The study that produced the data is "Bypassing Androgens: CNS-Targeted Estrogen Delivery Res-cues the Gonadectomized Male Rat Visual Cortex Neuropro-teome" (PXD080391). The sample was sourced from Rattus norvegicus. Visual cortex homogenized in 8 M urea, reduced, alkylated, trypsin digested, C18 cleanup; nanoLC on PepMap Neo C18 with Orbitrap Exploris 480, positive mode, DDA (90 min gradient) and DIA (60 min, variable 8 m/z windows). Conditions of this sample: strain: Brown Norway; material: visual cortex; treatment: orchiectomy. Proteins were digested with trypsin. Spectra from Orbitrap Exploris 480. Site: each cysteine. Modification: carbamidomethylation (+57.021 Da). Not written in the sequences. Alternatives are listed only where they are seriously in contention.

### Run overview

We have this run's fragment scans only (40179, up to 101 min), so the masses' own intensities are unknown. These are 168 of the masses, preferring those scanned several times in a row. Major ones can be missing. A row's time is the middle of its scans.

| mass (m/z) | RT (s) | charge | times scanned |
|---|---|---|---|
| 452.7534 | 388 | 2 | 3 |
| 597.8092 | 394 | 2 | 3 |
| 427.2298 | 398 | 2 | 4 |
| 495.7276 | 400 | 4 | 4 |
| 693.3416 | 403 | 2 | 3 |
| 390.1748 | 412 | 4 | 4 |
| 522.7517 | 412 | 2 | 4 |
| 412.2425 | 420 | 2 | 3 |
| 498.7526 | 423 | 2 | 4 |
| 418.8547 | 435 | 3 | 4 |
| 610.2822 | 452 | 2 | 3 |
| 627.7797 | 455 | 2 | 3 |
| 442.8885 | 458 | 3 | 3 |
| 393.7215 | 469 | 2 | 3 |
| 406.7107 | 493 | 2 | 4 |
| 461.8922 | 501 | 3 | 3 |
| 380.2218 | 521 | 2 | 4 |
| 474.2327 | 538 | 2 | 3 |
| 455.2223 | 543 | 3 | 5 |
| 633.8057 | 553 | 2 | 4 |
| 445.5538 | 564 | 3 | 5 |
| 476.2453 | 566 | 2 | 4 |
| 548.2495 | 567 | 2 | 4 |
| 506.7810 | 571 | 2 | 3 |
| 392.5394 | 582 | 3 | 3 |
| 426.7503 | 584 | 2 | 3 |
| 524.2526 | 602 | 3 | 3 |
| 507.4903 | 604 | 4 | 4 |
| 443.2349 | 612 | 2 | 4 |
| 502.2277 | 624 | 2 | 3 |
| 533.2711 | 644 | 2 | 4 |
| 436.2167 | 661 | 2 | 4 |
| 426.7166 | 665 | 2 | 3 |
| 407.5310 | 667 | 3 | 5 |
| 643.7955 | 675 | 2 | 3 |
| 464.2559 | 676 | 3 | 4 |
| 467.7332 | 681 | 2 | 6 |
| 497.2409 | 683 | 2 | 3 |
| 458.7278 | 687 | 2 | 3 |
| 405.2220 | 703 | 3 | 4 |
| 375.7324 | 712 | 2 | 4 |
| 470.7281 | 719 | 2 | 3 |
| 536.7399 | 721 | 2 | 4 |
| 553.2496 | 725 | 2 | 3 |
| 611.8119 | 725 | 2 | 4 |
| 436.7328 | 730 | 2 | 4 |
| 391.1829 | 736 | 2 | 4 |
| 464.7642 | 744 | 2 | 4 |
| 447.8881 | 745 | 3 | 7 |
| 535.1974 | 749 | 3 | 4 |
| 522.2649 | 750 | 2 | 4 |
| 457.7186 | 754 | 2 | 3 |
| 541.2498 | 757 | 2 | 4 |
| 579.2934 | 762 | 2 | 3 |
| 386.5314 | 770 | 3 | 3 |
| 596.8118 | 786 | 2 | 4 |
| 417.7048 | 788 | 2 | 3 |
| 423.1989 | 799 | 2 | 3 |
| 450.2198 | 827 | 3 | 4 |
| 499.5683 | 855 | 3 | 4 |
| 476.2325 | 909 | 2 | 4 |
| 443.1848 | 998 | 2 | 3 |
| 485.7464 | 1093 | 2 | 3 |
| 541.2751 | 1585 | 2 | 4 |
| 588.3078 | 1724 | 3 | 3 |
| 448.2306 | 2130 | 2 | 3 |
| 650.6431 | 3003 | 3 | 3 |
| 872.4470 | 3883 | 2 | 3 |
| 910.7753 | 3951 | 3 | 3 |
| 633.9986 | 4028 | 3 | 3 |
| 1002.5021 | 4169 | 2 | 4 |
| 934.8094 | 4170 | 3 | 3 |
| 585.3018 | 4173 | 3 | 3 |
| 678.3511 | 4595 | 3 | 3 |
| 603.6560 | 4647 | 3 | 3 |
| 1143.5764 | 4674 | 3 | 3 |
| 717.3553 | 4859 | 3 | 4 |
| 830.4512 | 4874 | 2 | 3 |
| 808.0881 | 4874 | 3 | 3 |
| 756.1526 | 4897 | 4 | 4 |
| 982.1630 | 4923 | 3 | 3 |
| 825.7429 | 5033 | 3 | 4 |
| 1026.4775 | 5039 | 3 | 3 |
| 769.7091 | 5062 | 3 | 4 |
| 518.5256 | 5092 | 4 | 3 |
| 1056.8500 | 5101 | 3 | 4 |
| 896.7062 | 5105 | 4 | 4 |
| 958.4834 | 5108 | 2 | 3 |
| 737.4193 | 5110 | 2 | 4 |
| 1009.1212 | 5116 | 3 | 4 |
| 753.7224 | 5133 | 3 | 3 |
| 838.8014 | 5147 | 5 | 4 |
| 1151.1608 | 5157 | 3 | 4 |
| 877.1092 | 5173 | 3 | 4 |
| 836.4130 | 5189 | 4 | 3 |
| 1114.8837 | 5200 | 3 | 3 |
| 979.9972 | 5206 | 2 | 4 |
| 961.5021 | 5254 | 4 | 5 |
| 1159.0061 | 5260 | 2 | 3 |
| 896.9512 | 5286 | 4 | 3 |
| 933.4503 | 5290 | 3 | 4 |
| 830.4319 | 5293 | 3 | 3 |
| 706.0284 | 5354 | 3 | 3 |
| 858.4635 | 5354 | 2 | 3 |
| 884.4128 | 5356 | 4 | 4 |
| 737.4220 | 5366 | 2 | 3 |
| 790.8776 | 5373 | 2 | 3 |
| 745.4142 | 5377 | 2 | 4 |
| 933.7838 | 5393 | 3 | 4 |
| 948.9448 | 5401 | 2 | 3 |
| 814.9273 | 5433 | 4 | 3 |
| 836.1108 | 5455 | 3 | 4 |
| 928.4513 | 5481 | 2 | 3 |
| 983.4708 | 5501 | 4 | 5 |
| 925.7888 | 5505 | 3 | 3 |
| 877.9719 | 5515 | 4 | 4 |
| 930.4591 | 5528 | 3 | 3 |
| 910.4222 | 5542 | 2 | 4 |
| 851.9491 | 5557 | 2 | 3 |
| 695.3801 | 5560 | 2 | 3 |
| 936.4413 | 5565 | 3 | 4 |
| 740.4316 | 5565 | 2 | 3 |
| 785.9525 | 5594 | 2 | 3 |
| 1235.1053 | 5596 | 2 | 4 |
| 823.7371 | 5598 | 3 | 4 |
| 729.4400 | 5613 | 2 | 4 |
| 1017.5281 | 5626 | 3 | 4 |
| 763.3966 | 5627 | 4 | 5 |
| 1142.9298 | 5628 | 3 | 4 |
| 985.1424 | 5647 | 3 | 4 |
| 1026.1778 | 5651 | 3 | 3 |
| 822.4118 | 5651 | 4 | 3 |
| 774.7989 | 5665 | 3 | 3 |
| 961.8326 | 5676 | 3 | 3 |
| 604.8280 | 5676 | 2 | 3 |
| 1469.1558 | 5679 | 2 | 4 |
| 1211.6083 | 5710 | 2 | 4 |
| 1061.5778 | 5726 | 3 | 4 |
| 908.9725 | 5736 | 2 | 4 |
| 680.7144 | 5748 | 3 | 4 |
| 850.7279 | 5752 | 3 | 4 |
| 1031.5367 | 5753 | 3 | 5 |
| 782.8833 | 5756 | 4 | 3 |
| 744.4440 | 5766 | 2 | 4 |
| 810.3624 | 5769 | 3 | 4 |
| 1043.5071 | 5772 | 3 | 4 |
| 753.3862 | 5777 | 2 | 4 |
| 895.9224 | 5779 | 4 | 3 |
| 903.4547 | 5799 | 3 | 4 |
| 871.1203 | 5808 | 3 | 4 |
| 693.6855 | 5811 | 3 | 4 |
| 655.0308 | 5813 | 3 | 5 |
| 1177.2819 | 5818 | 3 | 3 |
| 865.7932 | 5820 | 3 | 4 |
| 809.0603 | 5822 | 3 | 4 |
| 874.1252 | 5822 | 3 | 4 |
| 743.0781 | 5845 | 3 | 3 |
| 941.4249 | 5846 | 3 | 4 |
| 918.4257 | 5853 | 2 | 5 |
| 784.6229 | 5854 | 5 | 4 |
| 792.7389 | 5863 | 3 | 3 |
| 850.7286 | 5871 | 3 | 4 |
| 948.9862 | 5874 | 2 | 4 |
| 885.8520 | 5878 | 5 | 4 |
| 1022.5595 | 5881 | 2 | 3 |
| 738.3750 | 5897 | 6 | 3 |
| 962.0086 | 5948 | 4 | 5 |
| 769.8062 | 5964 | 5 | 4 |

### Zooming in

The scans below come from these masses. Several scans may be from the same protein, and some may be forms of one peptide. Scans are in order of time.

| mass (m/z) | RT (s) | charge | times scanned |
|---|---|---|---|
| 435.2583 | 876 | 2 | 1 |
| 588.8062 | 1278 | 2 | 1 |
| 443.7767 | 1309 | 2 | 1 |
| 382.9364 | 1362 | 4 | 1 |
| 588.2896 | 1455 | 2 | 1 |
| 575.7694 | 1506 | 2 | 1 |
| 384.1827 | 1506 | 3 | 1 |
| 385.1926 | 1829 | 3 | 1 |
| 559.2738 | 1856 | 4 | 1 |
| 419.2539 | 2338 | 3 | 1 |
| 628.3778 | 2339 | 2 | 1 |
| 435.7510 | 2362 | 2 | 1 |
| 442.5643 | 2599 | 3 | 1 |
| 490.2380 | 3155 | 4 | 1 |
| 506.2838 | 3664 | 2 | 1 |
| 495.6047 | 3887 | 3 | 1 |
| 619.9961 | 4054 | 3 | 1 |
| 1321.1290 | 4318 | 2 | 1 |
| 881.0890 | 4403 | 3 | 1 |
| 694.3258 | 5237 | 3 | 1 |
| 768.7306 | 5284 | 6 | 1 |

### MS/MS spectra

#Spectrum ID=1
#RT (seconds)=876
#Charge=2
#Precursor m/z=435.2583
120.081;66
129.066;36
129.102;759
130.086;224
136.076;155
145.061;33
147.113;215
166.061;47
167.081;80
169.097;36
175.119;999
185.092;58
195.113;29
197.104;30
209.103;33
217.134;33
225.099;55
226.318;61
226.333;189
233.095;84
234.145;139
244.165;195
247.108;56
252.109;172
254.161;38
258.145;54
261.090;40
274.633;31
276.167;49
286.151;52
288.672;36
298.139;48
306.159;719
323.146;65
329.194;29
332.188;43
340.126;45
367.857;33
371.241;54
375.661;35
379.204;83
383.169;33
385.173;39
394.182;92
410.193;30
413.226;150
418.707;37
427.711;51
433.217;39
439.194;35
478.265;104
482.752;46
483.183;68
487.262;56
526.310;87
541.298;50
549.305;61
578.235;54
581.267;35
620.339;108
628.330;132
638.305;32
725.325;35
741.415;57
Suggested sequence: KLSPAEPK (0.99)
Source protein: Secretory carrier-associated membrane protein (Scamp3, E9PTW1)
Marked peaks:
mz,ion
147.113,y1
244.165,y2
541.298,y5
628.330,y6
741.415,y7
129.102,y1-H2O
130.086,y1-NH3
298.139,int. PAE
385.173,int. SPAE
Probably co-isolated: NHAAPFSK, 2+, precursor 436.22. Ions: y2 234.145, b2 252.109, b3 323.146, b4 394.182, y4 478.265, y5 549.305, y6 620.339, b6 638.305

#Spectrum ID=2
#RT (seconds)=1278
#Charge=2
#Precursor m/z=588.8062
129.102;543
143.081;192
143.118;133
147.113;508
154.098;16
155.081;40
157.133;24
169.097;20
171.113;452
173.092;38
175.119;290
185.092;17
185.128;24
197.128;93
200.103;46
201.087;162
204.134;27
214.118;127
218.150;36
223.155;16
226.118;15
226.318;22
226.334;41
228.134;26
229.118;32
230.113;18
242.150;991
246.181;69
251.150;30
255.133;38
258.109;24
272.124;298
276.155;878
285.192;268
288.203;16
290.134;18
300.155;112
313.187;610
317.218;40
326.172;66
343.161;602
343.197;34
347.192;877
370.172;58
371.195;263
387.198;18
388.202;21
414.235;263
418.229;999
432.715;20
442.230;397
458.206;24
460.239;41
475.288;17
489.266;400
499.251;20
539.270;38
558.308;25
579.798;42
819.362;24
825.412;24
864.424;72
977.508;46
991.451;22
Suggested sequence: QALGGATKDMGK (0.90)
Source protein: Complexin-1 (Cplx1, P63041) (or a close relative)
Marked peaks:
mz,ion
147.113,y1
204.134,y2
864.424,y9
432.715,y9++
977.508,y10
200.103,b2
313.187,b3
129.102,y1-H2O
825.412,b9-NH3
285.192,a3
579.798,precursor-H2O++

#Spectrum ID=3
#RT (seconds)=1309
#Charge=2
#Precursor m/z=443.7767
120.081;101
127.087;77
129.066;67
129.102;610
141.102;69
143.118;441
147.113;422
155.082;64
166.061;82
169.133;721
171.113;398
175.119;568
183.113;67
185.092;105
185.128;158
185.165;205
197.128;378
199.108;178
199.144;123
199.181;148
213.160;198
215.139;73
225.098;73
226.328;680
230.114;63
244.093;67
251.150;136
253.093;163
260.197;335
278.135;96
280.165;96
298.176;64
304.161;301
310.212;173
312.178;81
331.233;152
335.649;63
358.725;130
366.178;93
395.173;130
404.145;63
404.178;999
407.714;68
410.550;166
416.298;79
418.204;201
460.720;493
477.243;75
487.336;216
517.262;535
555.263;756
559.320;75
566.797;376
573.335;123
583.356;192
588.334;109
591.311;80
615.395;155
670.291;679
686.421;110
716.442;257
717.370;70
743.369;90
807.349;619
Suggested sequence: GLTQALRK (0.90)
Source protein: RIKEN cDNA D430041D05 gene like (G2, A0A8I6GJS5)
Marked peaks:
mz,ion
147.113,y1
416.298,y3
487.336,y4
615.395,y5
716.442,y6
358.725,y6++
171.113,b2
129.102,y1-H2O
143.118,a2

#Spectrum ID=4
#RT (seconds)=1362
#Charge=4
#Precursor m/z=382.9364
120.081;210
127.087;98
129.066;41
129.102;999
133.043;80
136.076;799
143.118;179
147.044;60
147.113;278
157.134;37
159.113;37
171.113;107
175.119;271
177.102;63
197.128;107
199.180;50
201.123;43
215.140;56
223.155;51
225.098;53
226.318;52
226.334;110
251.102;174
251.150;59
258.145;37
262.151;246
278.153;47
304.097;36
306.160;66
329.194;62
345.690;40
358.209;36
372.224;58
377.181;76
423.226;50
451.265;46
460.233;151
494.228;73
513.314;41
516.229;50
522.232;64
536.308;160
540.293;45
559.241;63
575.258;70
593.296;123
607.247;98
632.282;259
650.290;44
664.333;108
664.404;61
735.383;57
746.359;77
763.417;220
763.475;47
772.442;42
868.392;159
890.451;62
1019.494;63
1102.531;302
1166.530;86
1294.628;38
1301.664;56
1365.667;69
Suggested sequence: YAKM[Oxidation]EAEREVMR (0.99)
Source protein: Complexin-1 (Cplx1, P63041)
Marked peaks:
mz,ion
175.119,y1
306.160,y2
345.690,y5++
890.451,y7
1019.494,y8
1166.530,y9
1294.628,y10
1365.667,y11
1102.531,y9-CH4SO
575.258,y9-NH3++
1301.664,y11-CH4SO
136.076,immonium Y
Probably co-isolated: MGDMGPR, 2+, precursor 382.16. Ions: b3 304.097, y3 329.194, y4 460.233, y6 632.282

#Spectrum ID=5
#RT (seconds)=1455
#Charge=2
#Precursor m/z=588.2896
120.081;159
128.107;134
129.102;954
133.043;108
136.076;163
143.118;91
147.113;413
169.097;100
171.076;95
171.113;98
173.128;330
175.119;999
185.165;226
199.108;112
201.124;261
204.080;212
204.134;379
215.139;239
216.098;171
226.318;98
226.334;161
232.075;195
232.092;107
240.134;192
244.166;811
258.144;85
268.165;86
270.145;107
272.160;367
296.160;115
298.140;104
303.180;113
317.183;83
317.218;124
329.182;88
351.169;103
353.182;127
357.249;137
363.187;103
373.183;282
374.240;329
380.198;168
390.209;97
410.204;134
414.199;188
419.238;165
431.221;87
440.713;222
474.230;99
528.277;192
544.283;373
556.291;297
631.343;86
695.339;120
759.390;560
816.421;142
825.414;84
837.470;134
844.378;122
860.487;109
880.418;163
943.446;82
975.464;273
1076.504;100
Suggested sequence: [Gln->pyro-Glu]-QALGGATKDM[Oxidation]GK (0.90)
Source protein: Complexin-1 (Cplx1, P63041) (or a close relative)
Marked peaks:
mz,ion
147.113,y1
204.134,y2
351.169,y3
695.339,y6
880.418,y9
440.713,y9++
296.160,b3
353.182,b4
410.204,b5
825.414,b9
129.102,y1-H2O
631.343,y6-CH4SO
816.421,y9-CH4SO
268.165,a3
556.291,precursor-CH4SO++

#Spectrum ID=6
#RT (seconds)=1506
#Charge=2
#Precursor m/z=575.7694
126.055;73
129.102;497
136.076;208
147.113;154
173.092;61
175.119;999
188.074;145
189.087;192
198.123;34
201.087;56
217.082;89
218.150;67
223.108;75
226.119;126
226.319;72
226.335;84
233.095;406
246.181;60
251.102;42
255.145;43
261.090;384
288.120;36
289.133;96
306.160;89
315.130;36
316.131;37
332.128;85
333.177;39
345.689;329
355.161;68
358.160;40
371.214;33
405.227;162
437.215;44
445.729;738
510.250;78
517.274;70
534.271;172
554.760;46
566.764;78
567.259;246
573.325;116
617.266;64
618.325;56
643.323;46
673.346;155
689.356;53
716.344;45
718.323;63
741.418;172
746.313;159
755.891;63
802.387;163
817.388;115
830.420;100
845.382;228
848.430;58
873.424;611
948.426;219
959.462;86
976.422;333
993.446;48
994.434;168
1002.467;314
Compared with scan 4, the neutral mass is about 378.19 Da lighter. Shared peaks include that scan's y1, y2 and y5++.
Suggested sequence: MEAEREVMR (0.99)
Source protein: Complexin-1 (Cplx1, P63041)
Marked peaks:
mz,ion
175.119,y1
306.160,y2
405.227,y3
534.271,y4
345.689,y5++
445.729,y7++
510.250,y8++
261.090,b2
332.128,b3
617.266,b5
746.313,b6
845.382,b7
976.422,b8
289.133,y2-NH3
673.346,y5-NH3
802.387,y6-NH3
873.424,y7-NH3
437.215,y7-NH3++
1002.467,y8-NH3
233.095,a2
718.323,a6
817.388,a7
948.426,a8
566.764,precursor-H2O++
567.259,precursor-NH3++
173.092,int. EA-CO
201.087,int. EA

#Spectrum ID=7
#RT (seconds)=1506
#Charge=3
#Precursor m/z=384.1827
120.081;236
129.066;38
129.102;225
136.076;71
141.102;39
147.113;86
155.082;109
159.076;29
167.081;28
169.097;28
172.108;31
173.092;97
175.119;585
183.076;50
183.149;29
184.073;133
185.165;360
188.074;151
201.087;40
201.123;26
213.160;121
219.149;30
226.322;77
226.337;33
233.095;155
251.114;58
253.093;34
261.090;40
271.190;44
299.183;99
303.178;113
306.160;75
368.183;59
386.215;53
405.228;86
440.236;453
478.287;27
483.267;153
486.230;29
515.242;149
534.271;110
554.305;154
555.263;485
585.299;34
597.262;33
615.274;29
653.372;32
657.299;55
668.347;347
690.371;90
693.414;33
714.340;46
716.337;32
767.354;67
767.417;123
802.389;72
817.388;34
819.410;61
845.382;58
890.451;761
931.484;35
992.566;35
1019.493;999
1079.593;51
Same neutral mass as scan 6, at another charge and at about the same time. The peaks in common include scan 6's b2, b7, y1, y2, y3 and y4.
Suggested sequence: MEAEREVMR (0.99)
Source protein: Complexin-1 (Cplx1, P63041)
Marked peaks:
mz,ion
175.119,y1
306.160,y2
405.228,y3
534.271,y4
690.371,y5
819.410,y6
890.451,y7
1019.493,y8
261.090,b2
845.382,b7
802.389,y6-NH3
233.095,a2
817.388,a7
486.230,int. EAER
Probably co-isolated: IVAPPGGR, 2+, precursor 383.73. Ions: b2 213.160, y4 386.215, y5 483.267, y6 554.305, y7 653.372

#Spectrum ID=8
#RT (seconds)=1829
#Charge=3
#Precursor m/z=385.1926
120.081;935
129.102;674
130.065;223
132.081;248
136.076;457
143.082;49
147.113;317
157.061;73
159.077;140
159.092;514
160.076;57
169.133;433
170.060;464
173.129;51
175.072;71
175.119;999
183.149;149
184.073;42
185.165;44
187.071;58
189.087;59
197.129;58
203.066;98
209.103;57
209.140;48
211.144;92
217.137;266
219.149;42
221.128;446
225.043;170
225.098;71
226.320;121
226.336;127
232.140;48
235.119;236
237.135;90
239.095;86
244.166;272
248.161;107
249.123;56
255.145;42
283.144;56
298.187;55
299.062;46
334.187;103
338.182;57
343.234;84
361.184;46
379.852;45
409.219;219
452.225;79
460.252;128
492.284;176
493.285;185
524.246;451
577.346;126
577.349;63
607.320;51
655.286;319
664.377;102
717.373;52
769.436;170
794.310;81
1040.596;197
Suggested sequence: WSDTSPHVPK (0.90)
Source protein: Plasminogen (Plg, Q01177)
Marked peaks:
mz,ion
147.113,y1
244.166,y2
343.234,y3
577.346,y5
664.377,y6
129.102,y1-H2O
159.092,immonium W

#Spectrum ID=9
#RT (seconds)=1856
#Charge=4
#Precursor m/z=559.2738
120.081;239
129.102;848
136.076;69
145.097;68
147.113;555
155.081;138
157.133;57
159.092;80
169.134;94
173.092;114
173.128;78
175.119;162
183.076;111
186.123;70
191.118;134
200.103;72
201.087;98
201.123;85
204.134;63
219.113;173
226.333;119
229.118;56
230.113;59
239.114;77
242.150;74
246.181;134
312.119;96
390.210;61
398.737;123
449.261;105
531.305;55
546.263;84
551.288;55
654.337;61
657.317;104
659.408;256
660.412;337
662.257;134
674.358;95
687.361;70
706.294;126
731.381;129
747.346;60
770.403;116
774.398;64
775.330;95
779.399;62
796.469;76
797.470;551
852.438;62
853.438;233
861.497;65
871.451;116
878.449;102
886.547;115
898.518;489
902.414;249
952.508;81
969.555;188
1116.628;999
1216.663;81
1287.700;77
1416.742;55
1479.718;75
Suggested sequence: EAEAQAAM[Oxidation]EANSEGSLTRPKK (0.90)
Source protein: Complexin-1 (Cplx1, P63041)
Marked peaks:
mz,ion
147.113,y1
886.547,y8
1216.663,y11
1287.700,y12
1416.742,y13
853.438,y16++
201.087,b2
129.102,y1-H2O
183.076,b2-H2O
312.119,b3-H2O
173.092,a2

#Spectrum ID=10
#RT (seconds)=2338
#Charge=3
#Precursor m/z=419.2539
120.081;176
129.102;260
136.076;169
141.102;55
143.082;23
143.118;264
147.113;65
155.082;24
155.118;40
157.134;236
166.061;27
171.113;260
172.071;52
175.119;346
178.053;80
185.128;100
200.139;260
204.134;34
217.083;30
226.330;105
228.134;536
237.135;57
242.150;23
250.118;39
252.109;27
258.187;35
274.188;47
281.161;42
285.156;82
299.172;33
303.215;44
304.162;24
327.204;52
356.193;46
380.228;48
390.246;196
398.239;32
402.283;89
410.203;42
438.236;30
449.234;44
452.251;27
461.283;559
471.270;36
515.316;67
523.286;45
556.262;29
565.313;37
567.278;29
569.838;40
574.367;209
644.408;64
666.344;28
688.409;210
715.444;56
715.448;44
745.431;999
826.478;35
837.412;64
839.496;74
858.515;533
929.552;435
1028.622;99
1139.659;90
Suggested sequence: VQVALGNIASKR (0.99)
Source protein: Dynactin 3-like 1 (Dctn3, A0A8I5YB95)
Marked peaks:
mz,ion
175.119,y1
303.215,y2
390.246,y3
461.283,y4
574.367,y5
688.409,y6
745.431,y7
858.515,y8
929.552,y9
1028.622,y10
228.134,b2
327.204,b3
398.239,b4
1139.659,y11-NH3
569.838,y11-H2O++
380.228,b4-H2O
200.139,a2
143.118,int. VA-CO
157.134,int. AL-CO
171.113,int. VA
172.071,int. GN
185.128,int. AL
242.150,int. ALG
285.156,int. LGN
299.172,int. QVA
356.193,int. ALGN

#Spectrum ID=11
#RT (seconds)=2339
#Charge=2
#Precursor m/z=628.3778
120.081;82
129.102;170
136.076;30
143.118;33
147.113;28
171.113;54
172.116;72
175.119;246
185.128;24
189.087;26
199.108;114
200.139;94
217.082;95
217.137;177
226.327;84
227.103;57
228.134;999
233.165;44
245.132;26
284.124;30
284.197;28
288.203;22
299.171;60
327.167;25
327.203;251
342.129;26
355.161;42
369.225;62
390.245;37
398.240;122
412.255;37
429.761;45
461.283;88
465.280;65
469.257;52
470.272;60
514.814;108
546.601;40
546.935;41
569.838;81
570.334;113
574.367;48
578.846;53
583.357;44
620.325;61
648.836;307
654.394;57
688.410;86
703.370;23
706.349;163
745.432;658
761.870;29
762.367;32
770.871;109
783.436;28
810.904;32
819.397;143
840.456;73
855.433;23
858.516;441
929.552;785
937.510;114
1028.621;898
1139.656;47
Same neutral mass as scan 10, in a different charge state and at about the same time. Shared peaks include that scan's y3, y4, y5, y6, y7, y8, y9 and y10.
Suggested sequence: VQVALGNIASKR (0.99)
Source protein: Dynactin 3-like 1 (Dctn3, A0A8I5YB95)
Marked peaks:
mz,ion
175.119,y1
390.245,y3
461.283,y4
574.367,y5
688.410,y6
745.432,y7
858.516,y8
429.761,y8++
929.552,y9
465.280,y9++
1028.621,y10
514.814,y10++
578.846,y11++
228.134,b2
327.203,b3
398.240,b4
1139.656,y11-NH3
569.838,y11-H2O++
570.334,y11-NH3++
200.139,a2
143.118,int. VA-CO
171.113,int. VA
185.128,int. AL
284.197,int. VAL
299.171,int. QVA
412.255,int. QVAL

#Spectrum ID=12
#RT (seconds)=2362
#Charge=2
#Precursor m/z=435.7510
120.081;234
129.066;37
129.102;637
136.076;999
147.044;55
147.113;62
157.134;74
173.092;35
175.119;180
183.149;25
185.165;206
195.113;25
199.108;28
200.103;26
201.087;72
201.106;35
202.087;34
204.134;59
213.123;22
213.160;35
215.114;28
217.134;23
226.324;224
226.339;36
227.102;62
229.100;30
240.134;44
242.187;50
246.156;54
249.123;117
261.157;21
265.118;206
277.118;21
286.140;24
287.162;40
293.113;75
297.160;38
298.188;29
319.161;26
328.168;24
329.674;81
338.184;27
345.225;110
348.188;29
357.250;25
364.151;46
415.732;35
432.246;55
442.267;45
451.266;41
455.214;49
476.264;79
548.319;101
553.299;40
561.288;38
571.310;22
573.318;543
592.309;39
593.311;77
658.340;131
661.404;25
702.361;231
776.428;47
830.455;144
Suggested sequence: AGAPRATAR (0.30)
Source protein: Cornichon family AMPA receptor auxiliary protein 2 (Cnih2, A0A8L2QF04), if the peptide is right
Marked peaks:
mz,ion
175.119,y1
246.156,y2
129.066,b2
200.103,b3
Probably co-isolated: YEALKEPMVAR, 3+, precursor 436.23. Ions: b2 293.113, y3 345.225, b3 364.151, y4 476.264, y5 573.318, y6 702.361, y7 830.455

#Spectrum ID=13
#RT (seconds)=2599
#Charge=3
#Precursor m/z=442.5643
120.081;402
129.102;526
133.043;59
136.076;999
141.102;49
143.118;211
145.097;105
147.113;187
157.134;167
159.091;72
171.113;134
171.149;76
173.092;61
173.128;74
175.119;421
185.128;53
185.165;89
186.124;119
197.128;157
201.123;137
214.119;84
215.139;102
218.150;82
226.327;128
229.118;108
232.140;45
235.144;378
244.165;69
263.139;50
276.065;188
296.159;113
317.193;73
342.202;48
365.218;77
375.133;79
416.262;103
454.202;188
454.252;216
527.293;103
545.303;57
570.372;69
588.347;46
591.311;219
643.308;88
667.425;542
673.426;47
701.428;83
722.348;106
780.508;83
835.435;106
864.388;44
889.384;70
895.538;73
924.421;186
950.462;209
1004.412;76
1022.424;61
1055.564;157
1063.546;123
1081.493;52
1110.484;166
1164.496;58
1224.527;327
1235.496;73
Suggested sequence: YVIDLMHHAAR (0.99)
Source protein: Membrane-associated guanylate kinase, WW and PDZ domain-containing protein 2 (Magi2, O88382)
Marked peaks:
mz,ion
175.119,y1
317.193,y3
454.252,y4
591.311,y5
296.159,y5++
722.348,y6
835.435,y7
950.462,y8
1063.546,y9
263.139,b2
235.144,a2
342.202,int. IDL
136.076,immonium Y

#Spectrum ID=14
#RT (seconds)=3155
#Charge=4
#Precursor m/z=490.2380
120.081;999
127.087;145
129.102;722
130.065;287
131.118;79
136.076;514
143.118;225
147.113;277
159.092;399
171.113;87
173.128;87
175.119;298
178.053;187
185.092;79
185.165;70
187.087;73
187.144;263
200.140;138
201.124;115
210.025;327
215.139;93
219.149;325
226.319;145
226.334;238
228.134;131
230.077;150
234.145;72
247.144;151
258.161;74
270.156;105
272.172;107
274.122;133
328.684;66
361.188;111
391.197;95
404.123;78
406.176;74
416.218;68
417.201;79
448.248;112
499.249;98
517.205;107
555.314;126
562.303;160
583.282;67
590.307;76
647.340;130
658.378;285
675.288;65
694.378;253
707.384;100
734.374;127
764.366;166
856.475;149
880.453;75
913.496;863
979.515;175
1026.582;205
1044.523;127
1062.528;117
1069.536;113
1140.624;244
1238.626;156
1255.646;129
Suggested sequence: ICDQWDNLGSLTHSRR (0.99)
Source protein: Alpha-actinin-4 (Actn4, Q9QXQ0)
Marked peaks:
mz,ion
175.119,y1
555.314,y4
328.684,y5++
856.475,y7
913.496,y8
1026.582,y9
1140.624,y10
1255.646,y11
274.122,b2
517.205,b4
448.248,y8-H2O++
562.303,y10-NH3++
1238.626,y11-NH3
404.123,int. CDQ
159.092,immonium W

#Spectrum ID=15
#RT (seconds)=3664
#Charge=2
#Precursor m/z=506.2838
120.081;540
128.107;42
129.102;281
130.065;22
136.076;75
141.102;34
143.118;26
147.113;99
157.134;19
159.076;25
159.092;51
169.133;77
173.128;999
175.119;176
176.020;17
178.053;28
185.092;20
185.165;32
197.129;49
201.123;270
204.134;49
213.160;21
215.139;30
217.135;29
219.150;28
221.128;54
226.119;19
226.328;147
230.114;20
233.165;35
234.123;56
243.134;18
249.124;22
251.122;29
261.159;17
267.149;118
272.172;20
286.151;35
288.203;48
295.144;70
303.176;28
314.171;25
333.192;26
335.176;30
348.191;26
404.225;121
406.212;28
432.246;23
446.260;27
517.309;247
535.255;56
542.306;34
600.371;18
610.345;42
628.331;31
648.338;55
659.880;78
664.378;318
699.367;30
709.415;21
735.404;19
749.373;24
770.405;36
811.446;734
Suggested sequence: TVFFLTQR (0.99)
Source protein: RIKEN cDNA D430041D05 gene like (G2, A0A8I6GJS5)
Marked peaks:
mz,ion
175.119,y1
303.176,y2
404.225,y3
517.309,y4
664.378,y5
811.446,y6
201.123,b2
348.191,b3
286.151,y2-NH3
173.128,a2
197.129,int. LT-H2O
215.139,int. LT
230.114,int. TQ
233.165,int. FL-CO
261.159,int. FL
267.149,int. FF-CO
295.144,int. FF
120.081,immonium F

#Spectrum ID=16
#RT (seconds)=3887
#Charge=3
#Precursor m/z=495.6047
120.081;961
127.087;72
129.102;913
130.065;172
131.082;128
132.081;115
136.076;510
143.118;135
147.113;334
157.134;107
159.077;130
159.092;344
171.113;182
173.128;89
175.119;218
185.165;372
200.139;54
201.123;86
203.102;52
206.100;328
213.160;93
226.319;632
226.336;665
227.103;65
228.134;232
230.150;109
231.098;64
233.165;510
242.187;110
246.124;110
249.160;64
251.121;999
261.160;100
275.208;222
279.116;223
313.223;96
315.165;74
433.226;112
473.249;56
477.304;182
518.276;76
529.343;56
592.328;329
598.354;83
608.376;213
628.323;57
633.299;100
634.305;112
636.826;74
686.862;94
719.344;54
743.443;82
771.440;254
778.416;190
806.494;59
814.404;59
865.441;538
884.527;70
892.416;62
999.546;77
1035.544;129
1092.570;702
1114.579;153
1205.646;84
Suggested sequence: VLGTDDLYGYLKK (0.99)
Source protein: Casein kinase II subunit alpha (Csnk2a2, B4F7A9)
Marked peaks:
mz,ion
147.113,y1
275.208,y2
608.376,y5
771.440,y6
884.527,y7
999.546,y8
1114.579,y9
636.826,y11++
213.160,b2
129.102,y1-H2O
185.165,a2
242.187,a3
136.076,immonium Y
Probably co-isolated: MFIGGLSWDTTKK, 3+, precursor 495.26. Ions: b2 279.116, y4 477.304, y5 592.328, y7 865.441, y9 1035.544, y10 1092.570, y11 1205.646

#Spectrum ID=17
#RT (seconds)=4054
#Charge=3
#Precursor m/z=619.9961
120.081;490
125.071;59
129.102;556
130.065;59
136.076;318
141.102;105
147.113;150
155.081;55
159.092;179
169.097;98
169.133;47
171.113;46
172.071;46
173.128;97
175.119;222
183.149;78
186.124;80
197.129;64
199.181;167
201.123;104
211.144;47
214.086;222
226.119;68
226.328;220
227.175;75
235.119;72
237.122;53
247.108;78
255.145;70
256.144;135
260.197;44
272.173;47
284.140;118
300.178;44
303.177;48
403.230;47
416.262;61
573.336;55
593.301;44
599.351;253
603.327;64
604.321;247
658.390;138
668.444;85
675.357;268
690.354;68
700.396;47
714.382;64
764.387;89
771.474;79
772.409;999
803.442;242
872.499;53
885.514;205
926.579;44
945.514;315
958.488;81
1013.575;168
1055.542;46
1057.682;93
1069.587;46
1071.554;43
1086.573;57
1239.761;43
Suggested sequence: LSPHTGPLPWPAGFQPR (0.99)
Source protein: Lethal(2) giant larvae protein homolog 1 (Llgl1, Q8K4K5)
Marked peaks:
mz,ion
175.119,y1
272.173,y2
604.321,y5
675.357,y6
772.409,y7
958.488,y8
1055.542,y9
201.123,b2
593.301,b6
690.354,b7
803.442,b8
1086.573,b10
255.145,y2-NH3
173.128,a2
226.119,int. PAG
603.327,int. PHTGPL
120.081,immonium F
159.092,immonium W

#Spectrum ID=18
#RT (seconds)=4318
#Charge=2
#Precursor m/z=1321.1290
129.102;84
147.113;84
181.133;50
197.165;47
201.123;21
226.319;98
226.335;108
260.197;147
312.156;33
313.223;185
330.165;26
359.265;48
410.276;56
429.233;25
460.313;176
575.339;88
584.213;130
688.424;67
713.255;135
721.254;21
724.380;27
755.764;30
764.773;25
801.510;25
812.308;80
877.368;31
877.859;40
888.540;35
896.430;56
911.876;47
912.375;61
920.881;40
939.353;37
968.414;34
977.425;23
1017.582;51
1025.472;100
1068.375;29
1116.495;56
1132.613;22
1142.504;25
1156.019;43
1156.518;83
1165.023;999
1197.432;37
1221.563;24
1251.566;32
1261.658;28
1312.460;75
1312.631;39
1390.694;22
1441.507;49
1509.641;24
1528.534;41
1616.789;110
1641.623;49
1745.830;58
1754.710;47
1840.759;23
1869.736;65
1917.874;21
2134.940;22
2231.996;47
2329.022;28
Suggested sequence: KAIPPGCGDEPEEEDESILDTVIK (0.99)
Source protein: Complexin-1 (Cplx1, P63041)
Marked peaks:
mz,ion
147.113,y1
260.197,y2
359.265,y3
460.313,y4
575.339,y5
688.424,y6
801.510,y7
888.540,y8
1017.582,y9
1132.613,y10
1261.658,y11
1390.694,y12
1616.789,y14
1745.830,y15
1917.874,y17
2134.940,y19
2231.996,y20
1116.495,y20++
2329.022,y21
1165.023,y21++
1221.563,y22++
313.223,b3
410.276,b4
724.380,b7
896.430,b9
1025.472,b10
1251.566,b12
1509.641,b14
877.368,b16++
1840.759,b17
920.881,b17++
977.425,b18++
129.102,y1-H2O
1156.019,y21-H2O++
1156.518,y21-NH3++
911.876,b17-H2O++
912.375,b17-NH3++
968.414,b18-H2O++
201.123,int. SI
312.156,int. ESI-H2O
330.165,int. ESI
429.233,int. SILD
584.213,int. PPGCGD

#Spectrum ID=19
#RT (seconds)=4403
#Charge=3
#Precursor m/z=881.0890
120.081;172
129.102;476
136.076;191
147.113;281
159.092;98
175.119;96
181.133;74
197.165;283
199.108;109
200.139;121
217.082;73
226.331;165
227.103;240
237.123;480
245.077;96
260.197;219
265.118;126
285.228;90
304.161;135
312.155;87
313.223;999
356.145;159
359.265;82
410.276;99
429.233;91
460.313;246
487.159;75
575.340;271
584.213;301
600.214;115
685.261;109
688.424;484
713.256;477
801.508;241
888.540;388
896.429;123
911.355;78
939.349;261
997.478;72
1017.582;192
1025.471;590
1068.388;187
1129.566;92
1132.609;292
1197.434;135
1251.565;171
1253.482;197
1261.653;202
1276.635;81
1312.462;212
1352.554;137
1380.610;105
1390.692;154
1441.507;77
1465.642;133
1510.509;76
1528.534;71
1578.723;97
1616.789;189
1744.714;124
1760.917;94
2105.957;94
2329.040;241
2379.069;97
Same neutral mass as scan 18, in a different charge state. Recurring here: that scan's y7, y8, y9, y10, y11, y12, y14 and y21.
Suggested sequence: KAIPPGCGDEPEEEDESILDTVIK (0.99)
Source protein: Complexin-1 (Cplx1, P63041)
Marked peaks:
mz,ion
147.113,y1
260.197,y2
359.265,y3
460.313,y4
575.340,y5
688.424,y6
801.508,y7
888.540,y8
1017.582,y9
1132.609,y10
1261.653,y11
1390.692,y12
1616.789,y14
2329.040,y21
200.139,b2
313.223,b3
410.276,b4
896.429,b9
1025.471,b10
1251.565,b12
1380.610,b13
129.102,y1-H2O
285.228,a3
997.478,a10
199.108,int. EP-CO
217.082,int. ES
227.103,int. EP
245.077,int. DE
356.145,int. EPE
429.233,int. SILD
487.159,int. PGCGD
584.213,int. PPGCGD
600.214,int. PEEED
Probably co-isolated: TYSWDNAQVLLVGNKCDMEDER, 3+, precursor 881.73. Ions: y1 175.119, b2 265.118, y2 304.161, y10 1253.482, y11 1352.554, y12 1465.642, y13 1578.723, y18 2105.957, y20 2379.069

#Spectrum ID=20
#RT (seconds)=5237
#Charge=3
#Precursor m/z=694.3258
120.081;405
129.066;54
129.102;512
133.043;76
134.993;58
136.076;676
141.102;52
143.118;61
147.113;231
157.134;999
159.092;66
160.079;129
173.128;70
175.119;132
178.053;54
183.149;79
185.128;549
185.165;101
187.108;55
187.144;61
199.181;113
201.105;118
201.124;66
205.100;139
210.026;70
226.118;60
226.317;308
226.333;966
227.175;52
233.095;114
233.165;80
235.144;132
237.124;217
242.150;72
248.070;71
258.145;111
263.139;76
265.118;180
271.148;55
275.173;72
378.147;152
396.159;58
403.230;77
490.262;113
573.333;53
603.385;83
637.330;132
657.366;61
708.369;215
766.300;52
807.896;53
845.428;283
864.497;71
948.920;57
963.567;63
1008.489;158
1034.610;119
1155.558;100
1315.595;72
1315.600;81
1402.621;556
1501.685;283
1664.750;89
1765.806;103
Suggested sequence: AIMTYVSCFYHAFSGAQK (0.99)
Source protein: a variant or close relative of Alpha-actinin-4 (Actn4, Q9QXQ0)
Marked peaks:
mz,ion
147.113,y1
275.173,y2
403.230,y4
490.262,y5
637.330,y6
708.369,y7
845.428,y8
1008.489,y9
1155.558,y10
1315.595,y11
1402.621,y12
1501.685,y13
1664.750,y14
1765.806,y15
948.920,y16++
185.128,b2
129.102,y1-H2O
258.145,y2-NH3
237.124,y5-NH3++
157.134,a2
129.066,int. GA
187.108,int. VS
205.100,int. MT-CO
233.095,int. MT
235.144,int. YV-CO
248.070,int. SC
263.139,int. YV
265.118,int. TY
378.147,int. MTY-H2O
396.159,int. MTY
120.081,immonium F
133.043,immonium C(cam)
136.076,immonium Y
Probably co-isolated: ILQAVNFPFLVK, 2+, precursor 694.92. Ions: b2 227.175, y5 603.385, y7 864.497, y8 963.567, y9 1034.610

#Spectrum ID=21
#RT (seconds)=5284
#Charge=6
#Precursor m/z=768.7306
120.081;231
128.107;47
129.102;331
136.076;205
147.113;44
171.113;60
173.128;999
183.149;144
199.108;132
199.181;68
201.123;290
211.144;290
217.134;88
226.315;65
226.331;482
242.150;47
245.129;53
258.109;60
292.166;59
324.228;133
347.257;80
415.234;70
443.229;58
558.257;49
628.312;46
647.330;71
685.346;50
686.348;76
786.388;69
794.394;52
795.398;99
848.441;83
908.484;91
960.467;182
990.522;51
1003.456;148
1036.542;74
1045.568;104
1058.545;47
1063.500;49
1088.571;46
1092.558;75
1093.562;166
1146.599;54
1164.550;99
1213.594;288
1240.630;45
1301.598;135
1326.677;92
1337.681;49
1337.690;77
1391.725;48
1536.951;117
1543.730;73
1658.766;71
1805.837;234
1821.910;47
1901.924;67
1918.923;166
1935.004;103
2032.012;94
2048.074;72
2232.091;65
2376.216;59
Suggested sequence: SIVDYKPNLDLLEQQHQLIQEALIFDNKHTNYTMEHLR (0.90)
Source protein: Alpha-actinin-4 (Actn4, Q9QXQ0)
Marked peaks:
mz,ion
685.346,y5
786.388,y6
1063.500,y8
1164.550,y9
1301.598,y10
1543.730,y12
1658.766,y13
1805.837,y14
1918.923,y15
2032.012,y16
2232.091,y18
201.123,b2
173.128,a2
120.081,immonium F
136.076,immonium Y

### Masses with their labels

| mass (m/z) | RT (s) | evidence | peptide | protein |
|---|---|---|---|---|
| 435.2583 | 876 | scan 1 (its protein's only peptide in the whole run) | KLSPAEPK | Scamp3 (rests on one peptide) |
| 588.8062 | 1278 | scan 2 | QALGGATKDMGK | Cplx1 (or a close relative) |
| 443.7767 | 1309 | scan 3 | GLTQALRK | RIKEN cDNA D430041D05 gene like (A0A8I6GJS5) |
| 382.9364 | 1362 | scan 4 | YAKM[Oxidation]EAEREVMR | Cplx1 |
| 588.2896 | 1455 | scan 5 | [Gln->pyro-Glu]-QALGGATKDM[Oxidation]GK | Cplx1 (or a close relative) |
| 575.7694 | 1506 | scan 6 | MEAEREVMR | Cplx1 |
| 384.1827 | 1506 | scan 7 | MEAEREVMR | Cplx1 |
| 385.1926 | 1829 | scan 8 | WSDTSPHVPK | Plg |
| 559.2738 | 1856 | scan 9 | EAEAQAAM[Oxidation]EANSEGSLTRPKK | Cplx1 |
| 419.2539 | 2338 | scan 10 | VQVALGNIASKR | Dctn3 |
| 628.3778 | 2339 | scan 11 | VQVALGNIASKR | Dctn3 |
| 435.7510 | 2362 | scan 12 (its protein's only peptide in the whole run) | AGAPRATAR (only a guess) | Cnih2, if the peptide is right (rests on one peptide) |
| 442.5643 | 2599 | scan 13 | YVIDLMHHAAR | Magi2 |
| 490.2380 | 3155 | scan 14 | ICDQWDNLGSLTHSRR | Actn4 |
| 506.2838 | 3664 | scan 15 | TVFFLTQR | RIKEN cDNA D430041D05 gene like (A0A8I6GJS5) |
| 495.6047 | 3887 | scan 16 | VLGTDDLYGYLKK | Csnk2a2 |
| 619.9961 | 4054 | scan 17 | LSPHTGPLPWPAGFQPR | Llgl1 |
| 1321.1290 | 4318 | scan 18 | KAIPPGCGDEPEEEDESILDTVIK | Cplx1 |
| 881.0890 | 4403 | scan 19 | KAIPPGCGDEPEEEDESILDTVIK | Cplx1 |
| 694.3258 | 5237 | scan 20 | AIMTYVSCFYHAFSGAQK | a variant or close relative of Actn4 |
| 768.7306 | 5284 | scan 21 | SIVDYKPNLDLLEQQHQLIQEALIFDNKHTNYTMEHLR | Actn4 |

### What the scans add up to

- Scans 2, 4, 5, 6, 7, 9, 18 and 19: 5 peptides of Complexin-1 (Cplx1, P63041). These scans cover residues 7-18, 52-63 and 79-122 of its 134 residues. 1 of the peptides could also come from a close relative.
- Scans 3 and 15: 2 peptides of RIKEN cDNA D430041D05 gene like (G2, A0A8I6GJS5). These scans cover residues 1130-1137 and 1152-1159 of its 2148 residues.
- Scans 14, 20 and 21: 3 peptides of Alpha-actinin-4 (Actn4, Q9QXQ0) or of its close relatives.